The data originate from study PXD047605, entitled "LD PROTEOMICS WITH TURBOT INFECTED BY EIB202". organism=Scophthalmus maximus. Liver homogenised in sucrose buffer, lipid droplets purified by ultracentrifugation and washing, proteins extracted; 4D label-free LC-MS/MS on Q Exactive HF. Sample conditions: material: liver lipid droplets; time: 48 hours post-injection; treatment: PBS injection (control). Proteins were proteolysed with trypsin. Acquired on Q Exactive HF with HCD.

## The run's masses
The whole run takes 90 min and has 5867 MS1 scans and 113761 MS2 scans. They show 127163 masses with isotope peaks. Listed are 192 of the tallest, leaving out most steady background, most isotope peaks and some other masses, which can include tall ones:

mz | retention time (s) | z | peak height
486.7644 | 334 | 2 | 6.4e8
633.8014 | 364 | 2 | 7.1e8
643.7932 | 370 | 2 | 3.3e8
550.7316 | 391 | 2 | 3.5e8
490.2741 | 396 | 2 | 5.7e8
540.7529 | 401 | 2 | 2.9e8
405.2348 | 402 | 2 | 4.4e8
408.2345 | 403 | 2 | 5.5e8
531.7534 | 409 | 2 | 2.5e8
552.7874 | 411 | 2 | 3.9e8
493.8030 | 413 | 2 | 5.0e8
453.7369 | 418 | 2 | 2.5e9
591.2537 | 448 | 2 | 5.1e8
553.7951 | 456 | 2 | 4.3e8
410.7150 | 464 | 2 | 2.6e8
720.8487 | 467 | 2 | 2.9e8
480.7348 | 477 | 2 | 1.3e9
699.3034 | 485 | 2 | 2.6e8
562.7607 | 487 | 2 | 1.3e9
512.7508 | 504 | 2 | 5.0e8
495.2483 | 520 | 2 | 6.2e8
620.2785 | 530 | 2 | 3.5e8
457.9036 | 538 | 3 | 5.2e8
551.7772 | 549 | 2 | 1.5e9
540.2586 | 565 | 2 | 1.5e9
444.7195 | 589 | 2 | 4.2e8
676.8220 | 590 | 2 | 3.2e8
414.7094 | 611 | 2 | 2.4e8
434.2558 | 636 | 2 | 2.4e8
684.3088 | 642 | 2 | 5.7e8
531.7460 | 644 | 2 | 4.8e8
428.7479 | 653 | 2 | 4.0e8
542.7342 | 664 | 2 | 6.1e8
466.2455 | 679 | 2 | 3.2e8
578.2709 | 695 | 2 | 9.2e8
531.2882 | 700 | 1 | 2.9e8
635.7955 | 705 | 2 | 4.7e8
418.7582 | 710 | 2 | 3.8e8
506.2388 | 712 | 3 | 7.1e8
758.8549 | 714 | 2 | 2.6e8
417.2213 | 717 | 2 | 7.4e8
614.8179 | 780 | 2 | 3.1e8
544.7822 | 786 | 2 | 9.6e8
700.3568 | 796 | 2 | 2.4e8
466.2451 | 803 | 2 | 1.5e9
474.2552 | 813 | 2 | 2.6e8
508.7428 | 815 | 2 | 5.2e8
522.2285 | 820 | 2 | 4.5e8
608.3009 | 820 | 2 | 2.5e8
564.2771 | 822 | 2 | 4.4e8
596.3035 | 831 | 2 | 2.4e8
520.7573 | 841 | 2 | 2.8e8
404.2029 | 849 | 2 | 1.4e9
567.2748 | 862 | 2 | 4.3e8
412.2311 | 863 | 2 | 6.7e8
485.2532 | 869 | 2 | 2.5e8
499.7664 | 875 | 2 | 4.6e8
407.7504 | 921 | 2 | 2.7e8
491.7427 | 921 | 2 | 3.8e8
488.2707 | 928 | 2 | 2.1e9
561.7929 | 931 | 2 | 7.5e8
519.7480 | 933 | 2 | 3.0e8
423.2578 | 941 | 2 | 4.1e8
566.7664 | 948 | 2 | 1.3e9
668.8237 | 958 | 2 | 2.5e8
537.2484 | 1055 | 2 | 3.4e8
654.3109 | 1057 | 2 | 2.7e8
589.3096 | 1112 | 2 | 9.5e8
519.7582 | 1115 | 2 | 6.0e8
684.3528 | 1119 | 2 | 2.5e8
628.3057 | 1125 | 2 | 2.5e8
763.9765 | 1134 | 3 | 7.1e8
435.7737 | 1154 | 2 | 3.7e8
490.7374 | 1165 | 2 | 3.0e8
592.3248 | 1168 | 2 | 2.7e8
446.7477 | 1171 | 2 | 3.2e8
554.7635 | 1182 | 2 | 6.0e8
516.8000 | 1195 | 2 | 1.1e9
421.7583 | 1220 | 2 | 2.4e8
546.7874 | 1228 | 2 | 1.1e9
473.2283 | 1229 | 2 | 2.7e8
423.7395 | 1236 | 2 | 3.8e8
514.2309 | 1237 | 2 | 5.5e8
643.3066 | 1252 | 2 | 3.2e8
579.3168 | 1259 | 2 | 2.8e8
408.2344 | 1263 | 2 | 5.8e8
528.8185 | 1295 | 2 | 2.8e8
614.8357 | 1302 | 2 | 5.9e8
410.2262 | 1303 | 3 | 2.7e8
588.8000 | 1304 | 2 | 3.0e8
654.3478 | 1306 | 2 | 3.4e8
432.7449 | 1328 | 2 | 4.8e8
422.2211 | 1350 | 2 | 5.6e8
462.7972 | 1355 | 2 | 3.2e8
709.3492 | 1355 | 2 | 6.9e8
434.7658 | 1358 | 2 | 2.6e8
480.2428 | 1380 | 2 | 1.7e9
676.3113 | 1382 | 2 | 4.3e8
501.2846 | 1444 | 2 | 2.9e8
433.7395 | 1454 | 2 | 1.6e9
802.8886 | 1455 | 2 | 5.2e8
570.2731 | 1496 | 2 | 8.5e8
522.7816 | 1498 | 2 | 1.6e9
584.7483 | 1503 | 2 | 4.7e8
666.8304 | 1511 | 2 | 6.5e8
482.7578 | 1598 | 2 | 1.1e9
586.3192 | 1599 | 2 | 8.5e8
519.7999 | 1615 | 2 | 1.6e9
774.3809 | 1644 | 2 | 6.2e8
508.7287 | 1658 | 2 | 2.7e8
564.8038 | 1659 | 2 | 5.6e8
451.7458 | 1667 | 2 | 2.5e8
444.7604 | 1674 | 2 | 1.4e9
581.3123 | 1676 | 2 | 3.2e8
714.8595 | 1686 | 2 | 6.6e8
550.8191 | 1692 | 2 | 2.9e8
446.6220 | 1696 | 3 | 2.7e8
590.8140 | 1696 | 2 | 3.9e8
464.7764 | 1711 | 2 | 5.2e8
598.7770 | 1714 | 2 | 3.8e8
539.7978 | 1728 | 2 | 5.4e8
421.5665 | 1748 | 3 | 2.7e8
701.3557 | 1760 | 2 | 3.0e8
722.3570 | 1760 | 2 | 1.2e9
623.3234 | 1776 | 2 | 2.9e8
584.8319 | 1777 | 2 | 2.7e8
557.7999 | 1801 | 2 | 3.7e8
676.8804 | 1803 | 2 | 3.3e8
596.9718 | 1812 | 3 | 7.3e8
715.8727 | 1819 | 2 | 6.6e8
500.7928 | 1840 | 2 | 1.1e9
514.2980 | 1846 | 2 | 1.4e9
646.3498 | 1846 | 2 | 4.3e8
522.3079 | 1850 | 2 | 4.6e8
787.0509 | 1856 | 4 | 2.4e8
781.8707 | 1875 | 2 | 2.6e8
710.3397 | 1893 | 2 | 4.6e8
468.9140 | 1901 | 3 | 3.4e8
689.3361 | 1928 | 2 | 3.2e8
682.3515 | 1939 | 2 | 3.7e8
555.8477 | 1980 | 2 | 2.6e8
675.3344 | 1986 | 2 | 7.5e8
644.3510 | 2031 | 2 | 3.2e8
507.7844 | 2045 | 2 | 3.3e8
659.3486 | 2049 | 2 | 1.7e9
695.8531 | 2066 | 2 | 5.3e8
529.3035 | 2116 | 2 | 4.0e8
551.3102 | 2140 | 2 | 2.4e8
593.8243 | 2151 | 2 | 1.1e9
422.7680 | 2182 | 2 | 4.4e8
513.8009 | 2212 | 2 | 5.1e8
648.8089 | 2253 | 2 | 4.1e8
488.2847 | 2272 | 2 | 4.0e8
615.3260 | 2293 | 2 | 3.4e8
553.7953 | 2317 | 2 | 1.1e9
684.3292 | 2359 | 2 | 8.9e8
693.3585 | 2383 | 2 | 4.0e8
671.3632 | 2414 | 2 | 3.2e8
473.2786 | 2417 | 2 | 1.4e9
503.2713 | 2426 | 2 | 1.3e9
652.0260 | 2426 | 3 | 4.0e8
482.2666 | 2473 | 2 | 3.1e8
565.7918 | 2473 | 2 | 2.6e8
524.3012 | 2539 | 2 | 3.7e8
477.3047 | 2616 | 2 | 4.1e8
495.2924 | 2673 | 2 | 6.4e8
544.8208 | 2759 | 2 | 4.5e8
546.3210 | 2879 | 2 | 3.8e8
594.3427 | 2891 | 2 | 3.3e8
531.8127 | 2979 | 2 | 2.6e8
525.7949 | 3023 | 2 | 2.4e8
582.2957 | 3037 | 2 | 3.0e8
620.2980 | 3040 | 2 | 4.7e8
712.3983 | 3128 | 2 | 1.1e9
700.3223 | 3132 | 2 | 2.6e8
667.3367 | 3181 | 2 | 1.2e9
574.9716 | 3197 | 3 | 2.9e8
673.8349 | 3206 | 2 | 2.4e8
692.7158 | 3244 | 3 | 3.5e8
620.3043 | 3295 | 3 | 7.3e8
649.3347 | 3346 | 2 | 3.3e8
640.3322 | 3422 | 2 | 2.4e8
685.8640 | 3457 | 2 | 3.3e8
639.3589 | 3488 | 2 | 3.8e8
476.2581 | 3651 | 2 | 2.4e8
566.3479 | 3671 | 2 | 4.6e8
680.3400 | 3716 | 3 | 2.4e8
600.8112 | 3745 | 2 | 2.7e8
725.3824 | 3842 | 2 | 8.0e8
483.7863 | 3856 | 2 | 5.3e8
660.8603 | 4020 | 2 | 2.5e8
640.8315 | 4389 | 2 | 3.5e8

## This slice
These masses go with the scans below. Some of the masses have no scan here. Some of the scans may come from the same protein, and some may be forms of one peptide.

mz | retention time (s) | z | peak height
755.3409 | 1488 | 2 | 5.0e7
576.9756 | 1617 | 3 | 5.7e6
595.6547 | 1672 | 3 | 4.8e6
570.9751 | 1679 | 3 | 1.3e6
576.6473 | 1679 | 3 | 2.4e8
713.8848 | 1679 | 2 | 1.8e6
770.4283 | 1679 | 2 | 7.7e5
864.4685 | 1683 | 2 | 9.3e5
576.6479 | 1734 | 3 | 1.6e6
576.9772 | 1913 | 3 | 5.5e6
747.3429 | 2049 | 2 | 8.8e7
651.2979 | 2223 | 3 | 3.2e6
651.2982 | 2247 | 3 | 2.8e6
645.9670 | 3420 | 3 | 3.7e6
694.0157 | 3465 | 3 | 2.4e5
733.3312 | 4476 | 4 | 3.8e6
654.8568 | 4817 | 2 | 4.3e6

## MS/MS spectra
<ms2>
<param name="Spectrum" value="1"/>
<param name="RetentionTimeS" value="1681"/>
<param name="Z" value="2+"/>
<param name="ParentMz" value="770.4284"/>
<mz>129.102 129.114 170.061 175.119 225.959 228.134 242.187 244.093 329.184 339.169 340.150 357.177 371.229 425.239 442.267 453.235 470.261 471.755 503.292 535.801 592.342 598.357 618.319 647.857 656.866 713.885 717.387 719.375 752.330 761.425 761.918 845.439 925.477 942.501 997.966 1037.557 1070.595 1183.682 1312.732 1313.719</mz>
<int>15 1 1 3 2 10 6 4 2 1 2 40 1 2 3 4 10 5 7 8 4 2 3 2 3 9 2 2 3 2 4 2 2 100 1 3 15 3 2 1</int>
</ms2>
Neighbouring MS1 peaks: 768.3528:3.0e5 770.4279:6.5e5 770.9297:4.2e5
Best match: INELKPQVDQLSR (prob. 99%)
Protein: Fibrinogen beta chain (F2P81_018044, A0A6A4S8Q9)
Fragment matches:
R immonium: 129.114
y1: 175.119
b2: 228.134
LK internal: 242.187
NE internal: 244.093
a3: 329.184
b3-18: 339.169
b3-17: 340.150
b3: 357.177
ELK internal: 371.229
a4: 442.267
b4-17: 453.235
b4: 470.261
y8^2: 471.755
y4: 503.292
y9^2: 535.801
y10^2: 592.342
b5: 598.357
y5: 618.319
y11-18^2: 647.857
y11^2: 656.866
y12^2: 713.885
y6: 717.387
precursor-18^2: 761.425
precursor-17^2: 761.918
y7: 845.439
y8-17: 925.477
y8: 942.501
b9: 1037.557
y9: 1070.595
y10: 1183.682
y11: 1312.732

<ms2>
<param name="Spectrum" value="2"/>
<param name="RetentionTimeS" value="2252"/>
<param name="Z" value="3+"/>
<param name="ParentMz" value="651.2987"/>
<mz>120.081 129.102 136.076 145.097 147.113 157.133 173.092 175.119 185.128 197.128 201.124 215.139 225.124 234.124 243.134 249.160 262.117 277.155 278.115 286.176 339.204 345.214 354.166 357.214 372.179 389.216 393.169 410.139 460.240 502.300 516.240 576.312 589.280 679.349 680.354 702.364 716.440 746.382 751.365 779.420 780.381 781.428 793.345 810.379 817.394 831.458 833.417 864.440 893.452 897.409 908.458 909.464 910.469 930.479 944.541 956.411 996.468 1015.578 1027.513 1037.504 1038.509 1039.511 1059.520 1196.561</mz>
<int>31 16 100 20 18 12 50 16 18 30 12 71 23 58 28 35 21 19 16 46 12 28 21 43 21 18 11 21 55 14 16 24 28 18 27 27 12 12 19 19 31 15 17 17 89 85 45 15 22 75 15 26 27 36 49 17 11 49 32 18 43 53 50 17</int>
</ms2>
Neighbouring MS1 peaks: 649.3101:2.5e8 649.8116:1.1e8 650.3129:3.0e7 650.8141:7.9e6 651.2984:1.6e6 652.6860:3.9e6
Best match: SSNNIYNYVSSM(ox)SNSLR (prob. 90%)
Protein: Fibrinogen beta chain (F2P81_018044, A0A6A4S8Q9)
Fragment matches:
Y immonium: 136.076
y1: 175.119
b5: 516.240
y5: 576.312
y7-64: 746.382
b7: 793.345
y7: 810.379
y8: 897.409
b8: 956.411
y9: 996.468

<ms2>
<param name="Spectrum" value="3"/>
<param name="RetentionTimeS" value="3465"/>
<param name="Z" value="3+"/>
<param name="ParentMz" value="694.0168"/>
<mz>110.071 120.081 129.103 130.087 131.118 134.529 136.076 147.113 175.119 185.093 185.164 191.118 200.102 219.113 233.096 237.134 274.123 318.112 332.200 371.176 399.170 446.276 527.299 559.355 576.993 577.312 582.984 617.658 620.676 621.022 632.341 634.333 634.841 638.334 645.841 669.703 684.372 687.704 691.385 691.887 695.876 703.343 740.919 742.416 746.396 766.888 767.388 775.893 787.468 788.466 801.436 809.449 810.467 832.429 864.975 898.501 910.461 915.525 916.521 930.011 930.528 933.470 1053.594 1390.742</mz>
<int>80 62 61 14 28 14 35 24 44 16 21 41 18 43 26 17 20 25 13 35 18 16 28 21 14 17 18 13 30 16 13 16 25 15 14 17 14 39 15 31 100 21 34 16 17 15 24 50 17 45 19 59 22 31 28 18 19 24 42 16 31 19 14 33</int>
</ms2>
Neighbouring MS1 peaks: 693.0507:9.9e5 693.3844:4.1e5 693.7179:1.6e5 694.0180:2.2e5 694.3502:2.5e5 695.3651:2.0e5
Best match: EMGVLC(cam)PTGC(cam)ELKTMLLK (prob. 90%)
Protein: Fibrinogen beta chain (F2P81_018044, A0A6A4S8Q9)
Fragment matches:
y1-18: 129.103
y1-17: 130.087
y1: 147.113
a2: 233.096
b3: 318.112
LC(cam)P internal: 371.176
b4-18: 399.170
y11-18^2: 638.334
y12^2: 695.876
y13-18^2: 766.888
y13-18^2 isotope: 767.388
y13^2: 775.893
y14^2: 832.429
y12: 1390.742

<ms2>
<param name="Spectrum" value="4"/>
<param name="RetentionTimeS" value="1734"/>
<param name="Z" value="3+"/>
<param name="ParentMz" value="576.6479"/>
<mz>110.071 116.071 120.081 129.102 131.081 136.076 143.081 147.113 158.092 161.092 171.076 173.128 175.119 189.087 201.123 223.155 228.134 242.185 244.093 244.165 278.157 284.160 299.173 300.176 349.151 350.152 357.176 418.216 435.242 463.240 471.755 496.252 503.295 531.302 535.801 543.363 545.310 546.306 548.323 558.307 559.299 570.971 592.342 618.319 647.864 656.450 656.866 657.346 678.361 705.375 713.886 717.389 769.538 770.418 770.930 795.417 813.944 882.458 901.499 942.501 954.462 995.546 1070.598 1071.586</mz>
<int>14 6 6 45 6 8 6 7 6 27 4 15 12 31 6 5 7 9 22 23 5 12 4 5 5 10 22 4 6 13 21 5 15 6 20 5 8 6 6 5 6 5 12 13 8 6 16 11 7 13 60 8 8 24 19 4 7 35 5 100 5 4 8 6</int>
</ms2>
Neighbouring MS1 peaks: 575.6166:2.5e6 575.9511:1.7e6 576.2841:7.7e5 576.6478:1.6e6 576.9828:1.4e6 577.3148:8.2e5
Against scan 1, the neutral mass is about 188.08 Da heavier. The peaks in common include scan 1's y6, y8, y8^2, y9, y9^2, y10^2, y11^2 and y12^2.
Best match: TSINELKPQVDQLSR (prob. 99%)
Protein: Fibrinogen beta chain (F2P81_018044, A0A6A4S8Q9)
Fragment matches:
y1-17: 158.092
a2: 161.092
b2-18: 171.076
SI-28 internal: 173.128
y1: 175.119
b2: 189.087
SI internal: 201.123
IN internal: 228.134
LK internal: 242.185
NE internal: 244.093
b3-18: 284.160
INE internal: 357.176
y8-17^2: 463.240
y8^2: 471.755
y4: 503.295
y9^2: 535.801
precursor-17^3: 570.971
y10^2: 592.342
y5: 618.319
y11-18^2: 647.864
y11^2: 656.866
y12-17^2: 705.375
y12^2: 713.886
y6: 717.389
y14^2: 813.944
y8: 942.501
y9: 1070.598

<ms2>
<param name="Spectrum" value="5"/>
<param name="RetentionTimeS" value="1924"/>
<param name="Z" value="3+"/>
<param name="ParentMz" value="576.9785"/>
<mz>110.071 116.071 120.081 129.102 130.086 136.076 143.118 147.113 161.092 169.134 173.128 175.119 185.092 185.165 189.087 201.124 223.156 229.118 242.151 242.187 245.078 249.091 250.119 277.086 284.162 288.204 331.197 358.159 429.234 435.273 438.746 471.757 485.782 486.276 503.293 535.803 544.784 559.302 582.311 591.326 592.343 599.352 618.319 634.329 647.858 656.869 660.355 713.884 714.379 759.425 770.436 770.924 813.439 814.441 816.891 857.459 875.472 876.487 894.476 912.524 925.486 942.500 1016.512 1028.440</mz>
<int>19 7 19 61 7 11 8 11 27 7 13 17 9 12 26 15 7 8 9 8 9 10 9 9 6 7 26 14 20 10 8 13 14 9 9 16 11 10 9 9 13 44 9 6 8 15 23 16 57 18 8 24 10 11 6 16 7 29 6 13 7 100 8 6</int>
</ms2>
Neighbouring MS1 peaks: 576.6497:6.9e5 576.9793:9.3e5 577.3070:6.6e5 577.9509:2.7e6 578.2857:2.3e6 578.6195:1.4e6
Compared with scan 4, this peptide measures about 0.99 Da heavier. Recurring here: that scan's y1, y4, y5, y8, y8^2, y9^2, y10^2 and y11^2. Moved by the same mass, divided by the ion's charge: that scan's y12^2 to 714.379, y14^2 to 814.441.
Best match: TSIN(deam)ELKPQVDQLSR (prob. 95%)
Protein: Fibrinogen beta chain (F2P81_018044, A0A6A4S8Q9)
Fragment matches:
a2: 161.092
y1: 175.119
b2: 189.087
b3-18: 284.162
IN(deam)E internal: 358.159
y8^2: 471.757
y4: 503.293
y9^2: 535.803
y10^2: 592.343
y5: 618.319
y11-18^2: 647.858
y11^2: 656.869
y12^2: 714.379
y13^2: 770.924
y14^2: 814.441
y8-17: 925.486
y8: 942.500

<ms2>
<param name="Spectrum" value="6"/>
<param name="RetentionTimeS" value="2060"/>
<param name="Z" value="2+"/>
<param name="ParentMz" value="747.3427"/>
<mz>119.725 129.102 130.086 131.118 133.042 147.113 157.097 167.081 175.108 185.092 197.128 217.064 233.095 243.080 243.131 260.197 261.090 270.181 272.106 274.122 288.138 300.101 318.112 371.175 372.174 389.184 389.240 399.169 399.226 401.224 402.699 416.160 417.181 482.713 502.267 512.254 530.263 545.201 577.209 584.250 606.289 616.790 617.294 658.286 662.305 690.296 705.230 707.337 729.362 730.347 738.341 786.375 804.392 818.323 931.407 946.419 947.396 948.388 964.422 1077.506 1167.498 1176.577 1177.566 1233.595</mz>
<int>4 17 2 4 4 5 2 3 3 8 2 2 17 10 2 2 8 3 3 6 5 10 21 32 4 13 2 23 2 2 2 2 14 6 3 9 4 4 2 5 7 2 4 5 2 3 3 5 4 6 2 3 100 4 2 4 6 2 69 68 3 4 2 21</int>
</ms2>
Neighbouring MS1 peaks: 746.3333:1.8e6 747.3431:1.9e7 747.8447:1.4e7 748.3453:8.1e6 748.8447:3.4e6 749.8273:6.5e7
Relative to scan 3, the neutral mass is about 586.36 Da lighter. Recurring here: that scan's b3 and y1. Shifted by that mass, divided by the ion's charge: that scan's y12 to 804.392 (y7 here), y12^2 to 402.699 (y7^2 here), y13^2 to 482.713 (y8^2 here).
Best match: EMGVLC(cam)PTGC(cam)ELK (prob. 99%)
Protein: Fibrinogen beta chain (F2P81_018044, A0A6A4S8Q9)
Fragment matches:
y1-18: 129.102
y1-17: 130.086
C(cam) immonium: 133.042
y1: 147.113
GV internal: 157.097
a2: 233.095
b2-18: 243.080
y2: 260.197
b2: 261.090
GVL internal: 270.181
LC(cam) internal: 274.122
MGV internal: 288.138
b3-18: 300.101
b3: 318.112
LC(cam)P internal: 371.175
a4: 389.184
y3: 389.240
b4-18: 399.169
MGVL internal: 401.224
y7^2: 402.699
C(cam)PTG internal: 416.160
b4: 417.181
y8^2: 482.713
a5: 502.267
b5-18: 512.254
b5: 530.263
PTGC(cam)E internal: 545.201
y5: 606.289
PTGC(cam)EL internal: 658.286
b6: 690.296
y6: 707.337
precursor-18^2: 738.341
y7-18: 786.375
y7: 804.392
y8-18: 946.419
y8-17: 947.396
y8: 964.422
y9: 1077.506
y10: 1176.577
y11: 1233.595

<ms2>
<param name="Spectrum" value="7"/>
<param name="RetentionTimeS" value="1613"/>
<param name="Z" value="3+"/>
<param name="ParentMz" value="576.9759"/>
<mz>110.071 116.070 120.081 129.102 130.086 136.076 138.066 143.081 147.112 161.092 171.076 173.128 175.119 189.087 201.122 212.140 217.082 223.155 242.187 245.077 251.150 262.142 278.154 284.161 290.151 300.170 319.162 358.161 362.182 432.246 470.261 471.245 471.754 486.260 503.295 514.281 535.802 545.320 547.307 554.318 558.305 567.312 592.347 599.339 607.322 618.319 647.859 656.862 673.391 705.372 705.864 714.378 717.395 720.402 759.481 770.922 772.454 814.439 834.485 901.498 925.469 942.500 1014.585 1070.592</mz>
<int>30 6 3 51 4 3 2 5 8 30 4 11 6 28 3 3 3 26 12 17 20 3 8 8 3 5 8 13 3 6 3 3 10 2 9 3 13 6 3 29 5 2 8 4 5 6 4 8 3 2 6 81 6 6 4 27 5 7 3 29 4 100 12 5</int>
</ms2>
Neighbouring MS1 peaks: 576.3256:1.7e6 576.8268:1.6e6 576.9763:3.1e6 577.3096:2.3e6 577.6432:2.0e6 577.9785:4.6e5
Same precursor as scan 5, but 5 min earlier. Recurring here: that scan's y8, y8^2, y9^2, y10^2, y11^2, y12^2, y13^2 and y14^2.
Best match: TSIN(deam)ELKPQVDQLSR (prob. 99%)
Protein: Fibrinogen beta chain (F2P81_018044, A0A6A4S8Q9)
Fragment matches:
a2: 161.092
b2-18: 171.076
SI-28 internal: 173.128
y1: 175.119
b2: 189.087
SI internal: 201.122
N(deam)E-28 internal: 217.082
LK internal: 242.187
N(deam)E internal: 245.077
b3-18: 284.161
IN(deam)E internal: 358.161
IN(deam)EL internal: 471.245
y8^2: 471.754
y4-17: 486.260
y4: 503.295
y13^3: 514.281
y9^2: 535.802
b10-18^2: 547.307
y10^2: 592.347
y5: 618.319
y11-18^2: 647.859
y11^2: 656.862
y12-18^2: 705.372
y12-17^2: 705.864
y12^2: 714.378
y6: 717.395
y13^2: 770.922
y14^2: 814.439
y8-17: 925.469
y8: 942.500
y9: 1070.592

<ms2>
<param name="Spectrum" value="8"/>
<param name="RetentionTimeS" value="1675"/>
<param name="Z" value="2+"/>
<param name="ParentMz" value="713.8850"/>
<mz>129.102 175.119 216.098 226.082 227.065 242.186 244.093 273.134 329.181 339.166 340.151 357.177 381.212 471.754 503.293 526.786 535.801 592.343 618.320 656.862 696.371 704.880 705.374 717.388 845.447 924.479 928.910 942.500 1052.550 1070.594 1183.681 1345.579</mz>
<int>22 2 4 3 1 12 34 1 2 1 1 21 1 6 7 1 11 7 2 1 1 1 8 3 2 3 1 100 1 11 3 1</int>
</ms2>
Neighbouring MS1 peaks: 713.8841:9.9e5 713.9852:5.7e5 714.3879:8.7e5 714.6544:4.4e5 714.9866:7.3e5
Against scan 1, this peptide measures about 113.09 Da lighter. The two peak together, so the shorter may have broken off the longer in the ion source. Recurring here: scan 1's y7, y8, y8^2, y9, y9^2, y10, y10^2 and y11^2. Moved by the same mass: scan 1's b3 to 244.093 (b2 here), b4 to 357.177 (b3 here), b9 to 924.479 (b8 here).
Best match: NELKPQVDQLSR (prob. 99%)
Protein: Fibrinogen beta chain (F2P81_018044, A0A6A4S8Q9)
Fragment matches:
y1: 175.119
a2: 216.098
b2-18: 226.082
b2-17: 227.065
LK internal: 242.186
b2: 244.093
a3: 329.181
b3-18: 339.166
b3-17: 340.151
b3: 357.177
y8^2: 471.754
y4: 503.293
y9^2: 535.801
y10^2: 592.343
y5: 618.320
y11^2: 656.862
precursor-18^2: 704.880
precursor-17^2: 705.374
y6: 717.388
y7: 845.447
b8: 924.479
y8: 942.500
y9: 1070.594
y10: 1183.681

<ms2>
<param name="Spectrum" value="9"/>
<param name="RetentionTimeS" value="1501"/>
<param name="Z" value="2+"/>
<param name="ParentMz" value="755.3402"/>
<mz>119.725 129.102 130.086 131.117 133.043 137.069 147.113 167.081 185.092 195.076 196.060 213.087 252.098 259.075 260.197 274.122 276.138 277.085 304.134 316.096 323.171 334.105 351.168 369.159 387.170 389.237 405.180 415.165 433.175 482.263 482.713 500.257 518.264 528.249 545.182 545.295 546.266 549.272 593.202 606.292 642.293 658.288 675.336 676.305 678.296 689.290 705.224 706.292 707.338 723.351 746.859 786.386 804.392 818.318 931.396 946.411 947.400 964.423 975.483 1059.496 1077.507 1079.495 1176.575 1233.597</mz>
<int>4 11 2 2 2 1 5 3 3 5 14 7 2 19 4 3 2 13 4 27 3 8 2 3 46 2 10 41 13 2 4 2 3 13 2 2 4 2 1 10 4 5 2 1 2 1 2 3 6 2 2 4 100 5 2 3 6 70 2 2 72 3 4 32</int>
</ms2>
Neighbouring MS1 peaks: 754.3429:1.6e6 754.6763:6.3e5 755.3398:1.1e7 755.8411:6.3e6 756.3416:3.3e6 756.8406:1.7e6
Relative to scan 6, this peptide measures about 15.99 Da heavier. Shared peaks include that scan's y5, y6, y7, y8, y8^2, y9, y10 and y11. Moved by the same mass: that scan's b2 to 277.085, b3 to 334.105, b4 to 433.175, b6 to 706.292.
Best match: EM(ox)GVLC(cam)PTGC(cam)ELK (prob. 99%)
Protein: Fibrinogen beta chain (F2P81_018044, A0A6A4S8Q9)
Fragment matches:
y1-18: 129.102
y1-17: 130.086
C(cam) immonium: 133.043
y1: 147.113
b2-64: 213.087
b2-18: 259.075
y2: 260.197
LC(cam) internal: 274.122
b2: 277.085
M(ox)GV internal: 304.134
b3-18: 316.096
b3: 334.105
y3: 389.237
a4: 405.180
b4-18: 415.165
b4: 433.175
b5-64: 482.263
y8^2: 482.713
b5-18: 528.249
y4: 549.272
y5: 606.292
b6-64: 642.293
PTGC(cam)EL internal: 658.288
a6: 678.296
b6: 706.292
y6: 707.338
y7-18: 786.386
y7: 804.392
y8-18: 946.411
y8-17: 947.400
y8: 964.423
y9-18: 1059.496
y9: 1077.507
y10: 1176.575
y11: 1233.597

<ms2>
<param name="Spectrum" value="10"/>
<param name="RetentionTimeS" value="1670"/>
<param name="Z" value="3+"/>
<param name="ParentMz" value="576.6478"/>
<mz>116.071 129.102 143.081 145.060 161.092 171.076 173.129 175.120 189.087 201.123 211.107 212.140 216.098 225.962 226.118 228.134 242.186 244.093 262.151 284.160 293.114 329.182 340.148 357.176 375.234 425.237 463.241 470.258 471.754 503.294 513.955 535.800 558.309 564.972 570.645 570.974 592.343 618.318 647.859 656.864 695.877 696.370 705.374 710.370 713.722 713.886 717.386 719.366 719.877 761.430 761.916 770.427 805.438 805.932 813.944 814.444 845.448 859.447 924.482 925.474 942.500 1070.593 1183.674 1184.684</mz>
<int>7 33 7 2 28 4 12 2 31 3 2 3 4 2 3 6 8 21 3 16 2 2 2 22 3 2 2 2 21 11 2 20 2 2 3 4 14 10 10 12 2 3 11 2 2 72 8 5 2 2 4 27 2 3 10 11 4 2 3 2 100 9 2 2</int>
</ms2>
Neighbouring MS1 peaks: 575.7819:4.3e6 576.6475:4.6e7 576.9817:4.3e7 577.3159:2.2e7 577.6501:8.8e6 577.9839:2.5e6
Same precursor as scan 4. Shared peaks include scan 4's y8, y8^2, y9, y9^2, y10^2, y11^2, y12^2 and y14^2.
Best match: TSINELKPQVDQLSR (prob. 99%)
Protein: Fibrinogen beta chain (F2P81_018044, A0A6A4S8Q9)
Fragment matches:
a2: 161.092
b2-18: 171.076
SI-28 internal: 173.129
y1: 175.120
b2: 189.087
SI internal: 201.123
NE-28 internal: 216.098
PQ internal: 226.118
IN internal: 228.134
LK internal: 242.186
NE internal: 244.093
y2: 262.151
b3-18: 284.160
QLS internal: 329.182
INE internal: 357.176
y3: 375.234
y8-17^2: 463.241
INEL internal: 470.258
y8^2: 471.754
y4: 503.294
y13^3: 513.955
y9^2: 535.800
precursor-18^3: 570.645
precursor-17^3: 570.974
y10^2: 592.343
y5: 618.318
y11-18^2: 647.859
y11^2: 656.864
y12-17^2: 705.374
y12^2: 713.886
y6: 717.386
y13-17^2: 761.916
y13^2: 770.427
y14-17^2: 805.438
y14-17^2 isotope: 805.932
y14^2: 813.944
y14^2 isotope: 814.444
y7: 845.448
y8-18: 924.482
y8-17: 925.474
y8: 942.500
y9: 1070.593
y10: 1183.674
y10 isotope: 1184.684

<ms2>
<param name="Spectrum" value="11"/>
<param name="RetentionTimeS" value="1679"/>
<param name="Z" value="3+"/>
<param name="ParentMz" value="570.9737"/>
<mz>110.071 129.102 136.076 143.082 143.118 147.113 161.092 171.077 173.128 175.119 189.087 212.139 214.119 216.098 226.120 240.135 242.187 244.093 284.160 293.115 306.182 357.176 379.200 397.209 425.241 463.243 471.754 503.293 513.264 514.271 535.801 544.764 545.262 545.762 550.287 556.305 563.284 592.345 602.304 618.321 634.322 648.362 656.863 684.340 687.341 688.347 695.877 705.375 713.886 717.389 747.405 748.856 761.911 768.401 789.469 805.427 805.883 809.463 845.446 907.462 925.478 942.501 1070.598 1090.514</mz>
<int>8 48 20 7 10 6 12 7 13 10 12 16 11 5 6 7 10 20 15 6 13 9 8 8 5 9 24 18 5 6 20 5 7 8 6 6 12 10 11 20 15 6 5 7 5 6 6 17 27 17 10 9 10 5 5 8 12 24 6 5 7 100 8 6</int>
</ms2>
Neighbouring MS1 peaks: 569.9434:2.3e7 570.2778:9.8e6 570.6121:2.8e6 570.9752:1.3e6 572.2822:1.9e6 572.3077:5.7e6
Against scan 10, the neutral mass is about 17.02 Da lighter. Shared peaks include that scan's y6, y7, y8, y8^2, y9, y9^2, y10^2 and y11^2. Moved by the same mass, divided by the ion's charge: scan 10's y12^2 to 705.375, y13^2 to 761.911, y14^2 to 805.427.
Best match: TSIN(-nh3)ELKPQVDQLSR (prob. 75%)
Protein: Fibrinogen beta chain (F2P81_018044, A0A6A4S8Q9), if the peptide is right
Fragment matches:
a2: 161.092
b2-18: 171.077
y1: 175.119
b2: 189.087
DQ-28 internal: 216.098
PQ internal: 226.120
LK internal: 242.187
DQ internal: 244.093
b3-18: 284.160
DQL internal: 357.176
y8-17^2: 463.243
y8^2: 471.754
y4: 503.293
y9^2: 535.801
y10^2: 592.345
y5: 618.321
y11^2: 656.863
y12^2: 705.375
y6: 717.389
y13^2: 761.911
y14^2: 805.427
y7: 845.446
y8-17: 925.478
y8: 942.501
y9: 1070.598

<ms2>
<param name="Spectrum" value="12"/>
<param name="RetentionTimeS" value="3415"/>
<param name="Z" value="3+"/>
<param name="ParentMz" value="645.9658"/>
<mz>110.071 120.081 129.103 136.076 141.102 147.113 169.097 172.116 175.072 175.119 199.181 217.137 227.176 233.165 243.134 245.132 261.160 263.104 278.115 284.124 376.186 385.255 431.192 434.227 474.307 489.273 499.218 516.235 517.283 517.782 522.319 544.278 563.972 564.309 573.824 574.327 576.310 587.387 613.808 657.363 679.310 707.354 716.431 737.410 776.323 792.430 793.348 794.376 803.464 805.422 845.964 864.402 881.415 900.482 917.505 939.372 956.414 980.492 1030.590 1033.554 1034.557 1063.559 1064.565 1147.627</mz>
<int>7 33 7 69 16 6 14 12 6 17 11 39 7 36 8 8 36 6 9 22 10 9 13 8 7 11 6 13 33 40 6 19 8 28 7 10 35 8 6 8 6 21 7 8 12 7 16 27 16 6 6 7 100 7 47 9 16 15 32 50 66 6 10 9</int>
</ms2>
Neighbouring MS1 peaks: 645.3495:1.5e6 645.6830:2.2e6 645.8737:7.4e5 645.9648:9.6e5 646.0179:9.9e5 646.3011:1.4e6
Compared with scan 2, this peptide measures about 16.00 Da lighter. Recurring here: scan 2's b5, b7, b8, y1 and y5. Moved by the same mass: that scan's y7 to 794.376, y8 to 881.415, y9 to 980.492.
Best match: SSNNIYNYVSSMSNSLR (prob. 99%)
Protein: Fibrinogen beta chain (F2P81_018044, A0A6A4S8Q9)
Fragment matches:
Y immonium: 136.076
b2: 175.072
y1: 175.119
y4: 489.273
b5-17: 499.218
b5: 516.235
y5: 576.310
b6: 679.310
y6: 707.354
b7-17: 776.323
b7: 793.348
y7: 794.376
y8-17: 864.402
y8: 881.415
b8-17: 939.372
b8: 956.414
y9: 980.492
Looks chimeric with: MIPADFLIPAQSQHPIR (3+, m/z 645.35): b2 245.132, y3 385.255, y4 522.319, y6 737.410, y9 1033.554

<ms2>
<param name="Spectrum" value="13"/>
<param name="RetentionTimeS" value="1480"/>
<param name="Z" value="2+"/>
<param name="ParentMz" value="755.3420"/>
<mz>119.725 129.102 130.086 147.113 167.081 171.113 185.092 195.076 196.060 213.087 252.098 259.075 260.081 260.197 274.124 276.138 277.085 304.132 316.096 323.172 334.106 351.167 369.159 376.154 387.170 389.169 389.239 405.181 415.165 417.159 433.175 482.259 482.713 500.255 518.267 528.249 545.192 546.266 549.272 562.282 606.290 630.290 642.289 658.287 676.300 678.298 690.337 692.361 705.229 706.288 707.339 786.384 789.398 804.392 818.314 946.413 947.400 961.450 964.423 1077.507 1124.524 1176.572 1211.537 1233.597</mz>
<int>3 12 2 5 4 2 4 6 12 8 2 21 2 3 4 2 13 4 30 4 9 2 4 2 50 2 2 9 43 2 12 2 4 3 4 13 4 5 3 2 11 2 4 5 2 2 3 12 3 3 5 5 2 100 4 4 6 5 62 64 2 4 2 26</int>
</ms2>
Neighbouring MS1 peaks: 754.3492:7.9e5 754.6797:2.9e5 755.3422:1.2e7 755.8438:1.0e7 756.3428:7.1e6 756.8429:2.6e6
The same precursor as scan 9 and at about the same time. Shared peaks include scan 9's y5, y6, y7, y8, y8^2, y9, y10 and y11.
Best match: EM(ox)GVLC(cam)PTGC(cam)ELK (prob. 99%)
Protein: Fibrinogen beta chain (F2P81_018044, A0A6A4S8Q9)
Fragment matches:
y1-18: 129.102
y1-17: 130.086
y1: 147.113
b2-64: 213.087
b2-18: 259.075
y2: 260.197
LC(cam) internal: 274.124
b2: 277.085
M(ox)GV internal: 304.132
b3-18: 316.096
b3: 334.106
y3: 389.239
a4: 405.181
b4-18: 415.165
b4: 433.175
b5-64: 482.259
y8^2: 482.713
b5-18: 528.249
y4: 549.272
y5: 606.290
b6-64: 642.289
PTGC(cam)EL internal: 658.287
a6: 678.298
b6: 706.288
y6: 707.339
y7-18: 786.384
y7: 804.392
y8-18: 946.413
y8-17: 947.400
y8: 964.423
y9: 1077.507
y10: 1176.572
y11: 1233.597

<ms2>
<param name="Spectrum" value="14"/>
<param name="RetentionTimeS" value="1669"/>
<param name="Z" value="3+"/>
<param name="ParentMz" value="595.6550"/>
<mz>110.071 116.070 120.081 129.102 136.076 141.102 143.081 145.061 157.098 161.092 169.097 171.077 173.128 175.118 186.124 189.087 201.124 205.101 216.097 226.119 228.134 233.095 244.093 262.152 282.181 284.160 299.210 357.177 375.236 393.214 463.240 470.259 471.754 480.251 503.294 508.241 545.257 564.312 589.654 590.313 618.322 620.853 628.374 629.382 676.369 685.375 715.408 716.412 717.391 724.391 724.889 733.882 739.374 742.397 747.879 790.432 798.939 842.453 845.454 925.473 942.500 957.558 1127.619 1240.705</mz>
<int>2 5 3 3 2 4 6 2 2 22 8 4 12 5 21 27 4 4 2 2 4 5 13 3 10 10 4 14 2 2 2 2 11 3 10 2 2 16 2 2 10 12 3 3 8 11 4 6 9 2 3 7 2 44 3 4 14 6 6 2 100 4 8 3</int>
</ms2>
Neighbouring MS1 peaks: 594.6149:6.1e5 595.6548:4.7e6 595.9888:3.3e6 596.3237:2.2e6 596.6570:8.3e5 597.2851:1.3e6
Against scan 4, the neutral mass is about 57.02 Da heavier. Recurring here: that scan's b2, y1, y4, y5, y6, y8 and y8^2. Shifted by that mass, divided by the ion's charge: scan 4's y9 to 1127.619, y9^2 to 564.312, y10^2 to 620.853, y11^2 to 685.375, y12^2 to 742.397.
Best match: TSINELK(cam)PQVDQLSR (prob. 90%)
Protein: Fibrinogen beta chain (F2P81_018044, A0A6A4S8Q9)
Fragment matches:
a2: 161.092
b2-18: 171.077
SI-28 internal: 173.128
y1: 175.118
b2: 189.087
SI internal: 201.124
NE-28 internal: 216.097
PQ internal: 226.119
IN internal: 228.134
NE internal: 244.093
y2: 262.152
b3-18: 284.160
LK(cam) internal: 299.210
INE internal: 357.177
y3: 375.236
y8-17^2: 463.240
INEL internal: 470.259
y8^2: 471.754
y4: 503.294
b5: 545.257
y9^2: 564.312
precursor-18^3: 589.654
y5: 618.322
y10^2: 620.853
y11-18^2: 676.369
y11^2: 685.375
y6: 717.391
y12-17^2: 733.882
y12^2: 742.397
y13-17^2: 790.432
y13^2: 798.939
y14^2: 842.453
y7: 845.454
y8-17: 925.473
y8: 942.500
y9: 1127.619
y10: 1240.705

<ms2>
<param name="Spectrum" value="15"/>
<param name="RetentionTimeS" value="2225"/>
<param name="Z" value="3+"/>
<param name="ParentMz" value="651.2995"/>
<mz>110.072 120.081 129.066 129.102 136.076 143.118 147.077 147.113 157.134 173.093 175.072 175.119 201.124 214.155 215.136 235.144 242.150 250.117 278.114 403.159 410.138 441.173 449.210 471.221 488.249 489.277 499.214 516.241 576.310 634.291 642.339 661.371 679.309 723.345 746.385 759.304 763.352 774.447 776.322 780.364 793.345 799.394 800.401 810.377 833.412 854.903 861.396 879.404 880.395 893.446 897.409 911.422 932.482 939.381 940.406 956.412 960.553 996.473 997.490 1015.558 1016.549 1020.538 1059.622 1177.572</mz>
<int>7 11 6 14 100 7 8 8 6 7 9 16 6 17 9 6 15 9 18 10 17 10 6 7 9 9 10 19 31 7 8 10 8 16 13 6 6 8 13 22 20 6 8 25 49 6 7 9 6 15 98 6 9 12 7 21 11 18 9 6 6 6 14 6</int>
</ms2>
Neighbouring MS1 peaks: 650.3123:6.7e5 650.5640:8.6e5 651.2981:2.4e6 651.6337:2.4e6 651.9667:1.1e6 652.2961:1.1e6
The same precursor as scan 2 and at about the same time. Recurring here: scan 2's b5, b7, b8, y1, y5, y7, y8 and y9.
Best match: SSNNIYNYVSSM(ox)SNSLR (prob. 99%)
Protein: Fibrinogen beta chain (F2P81_018044, A0A6A4S8Q9)
Fragment matches:
Y immonium: 136.076
a2: 147.077
b2: 175.072
y1: 175.119
SL internal: 201.124
YN-28 internal: 250.117
YN internal: 278.114
b4: 403.159
y8^2: 449.210
a5: 488.249
y4: 489.277
b5-17: 499.214
b5: 516.241
y5: 576.310
b6: 679.309
y6: 723.345
b7-17: 776.322
b7: 793.345
y7: 810.377
y8-64: 833.412
y8-18: 879.404
y8: 897.409
y9-64: 932.482
b8-17: 939.381
b8: 956.412
y9: 996.473

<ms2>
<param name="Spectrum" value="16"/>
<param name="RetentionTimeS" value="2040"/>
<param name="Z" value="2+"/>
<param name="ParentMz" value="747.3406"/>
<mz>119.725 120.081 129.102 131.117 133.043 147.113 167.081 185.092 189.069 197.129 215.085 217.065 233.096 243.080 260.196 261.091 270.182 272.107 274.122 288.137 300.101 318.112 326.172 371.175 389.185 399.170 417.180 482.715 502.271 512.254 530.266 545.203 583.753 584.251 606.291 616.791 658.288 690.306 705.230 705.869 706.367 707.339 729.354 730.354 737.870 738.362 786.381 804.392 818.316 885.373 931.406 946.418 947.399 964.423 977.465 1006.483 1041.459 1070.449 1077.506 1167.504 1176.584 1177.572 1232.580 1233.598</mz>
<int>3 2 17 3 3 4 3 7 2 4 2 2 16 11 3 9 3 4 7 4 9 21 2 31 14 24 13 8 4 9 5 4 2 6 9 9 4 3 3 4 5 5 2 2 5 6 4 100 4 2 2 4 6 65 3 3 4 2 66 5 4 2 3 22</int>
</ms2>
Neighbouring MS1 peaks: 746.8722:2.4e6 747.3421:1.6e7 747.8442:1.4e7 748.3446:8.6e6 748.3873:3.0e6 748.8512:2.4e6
The same precursor as scan 6 and at about the same time. Recurring here: that scan's y5, y6, y7, y8, y8^2, y9, y10 and y11.
Best match: EMGVLC(cam)PTGC(cam)ELK (prob. 99%)
Protein: Fibrinogen beta chain (F2P81_018044, A0A6A4S8Q9)
Fragment matches:
y1-18: 129.102
C(cam) immonium: 133.043
y1: 147.113
MG internal: 189.069
a2: 233.096
b2-18: 243.080
y2: 260.196
b2: 261.091
GVL internal: 270.182
LC(cam) internal: 274.122
MGV internal: 288.137
b3-18: 300.101
b3: 318.112
LC(cam)P internal: 371.175
a4: 389.185
b4-18: 399.170
b4: 417.180
y8^2: 482.715
a5: 502.271
b5-18: 512.254
b5: 530.266
PTGC(cam)E internal: 545.203
y5: 606.291
PTGC(cam)EL internal: 658.288
y6: 707.339
y7-18: 786.381
y7: 804.392
y8-18: 946.418
y8-17: 947.399
y8: 964.423
y9: 1077.506
y10: 1176.584
y11: 1233.598

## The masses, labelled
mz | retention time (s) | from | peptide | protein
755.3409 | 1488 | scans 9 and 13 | EM(ox)GVLC(cam)PTGC(cam)ELK | Fibrinogen beta chain (A0A6A4S8Q9)
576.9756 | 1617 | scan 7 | TSIN(deam)ELKPQVDQLSR | Fibrinogen beta chain (A0A6A4S8Q9)
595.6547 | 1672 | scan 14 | TSINELK(cam)PQVDQLSR | Fibrinogen beta chain (A0A6A4S8Q9)
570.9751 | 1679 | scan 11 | TSIN(-nh3)ELKPQVDQLSR (uncertain) | Fibrinogen beta chain (A0A6A4S8Q9), if the peptide is right
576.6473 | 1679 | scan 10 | TSINELKPQVDQLSR | Fibrinogen beta chain (A0A6A4S8Q9)
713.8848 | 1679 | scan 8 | NELKPQVDQLSR | Fibrinogen beta chain (A0A6A4S8Q9)
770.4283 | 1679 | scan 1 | INELKPQVDQLSR | Fibrinogen beta chain (A0A6A4S8Q9)
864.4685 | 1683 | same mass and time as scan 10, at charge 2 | TSINELKPQVDQLSR | Fibrinogen beta chain (A0A6A4S8Q9)
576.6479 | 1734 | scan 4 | TSINELKPQVDQLSR | Fibrinogen beta chain (A0A6A4S8Q9)
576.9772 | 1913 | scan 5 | TSIN(deam)ELKPQVDQLSR | Fibrinogen beta chain (A0A6A4S8Q9)
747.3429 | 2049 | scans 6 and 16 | EMGVLC(cam)PTGC(cam)ELK | Fibrinogen beta chain (A0A6A4S8Q9)
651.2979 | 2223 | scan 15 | SSNNIYNYVSSM(ox)SNSLR | Fibrinogen beta chain (A0A6A4S8Q9)
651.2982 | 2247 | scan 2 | SSNNIYNYVSSM(ox)SNSLR | Fibrinogen beta chain (A0A6A4S8Q9)
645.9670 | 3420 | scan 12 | SSNNIYNYVSSMSNSLR | Fibrinogen beta chain (A0A6A4S8Q9)
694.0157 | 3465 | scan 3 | EMGVLC(cam)PTGC(cam)ELKTMLLK | Fibrinogen beta chain (A0A6A4S8Q9)
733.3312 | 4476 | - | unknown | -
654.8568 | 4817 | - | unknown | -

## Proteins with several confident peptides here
- Scans 1, 2, 3, 4, 5, 6, 7, 8, 9, 10, 12, 13, 14, 15 and 16: 6 peptides of Fibrinogen beta chain (F2P81_018044, A0A6A4S8Q9). These scans cover residues 125-142 and 149-180 of its 513 residues. Scan 11 may belong here too.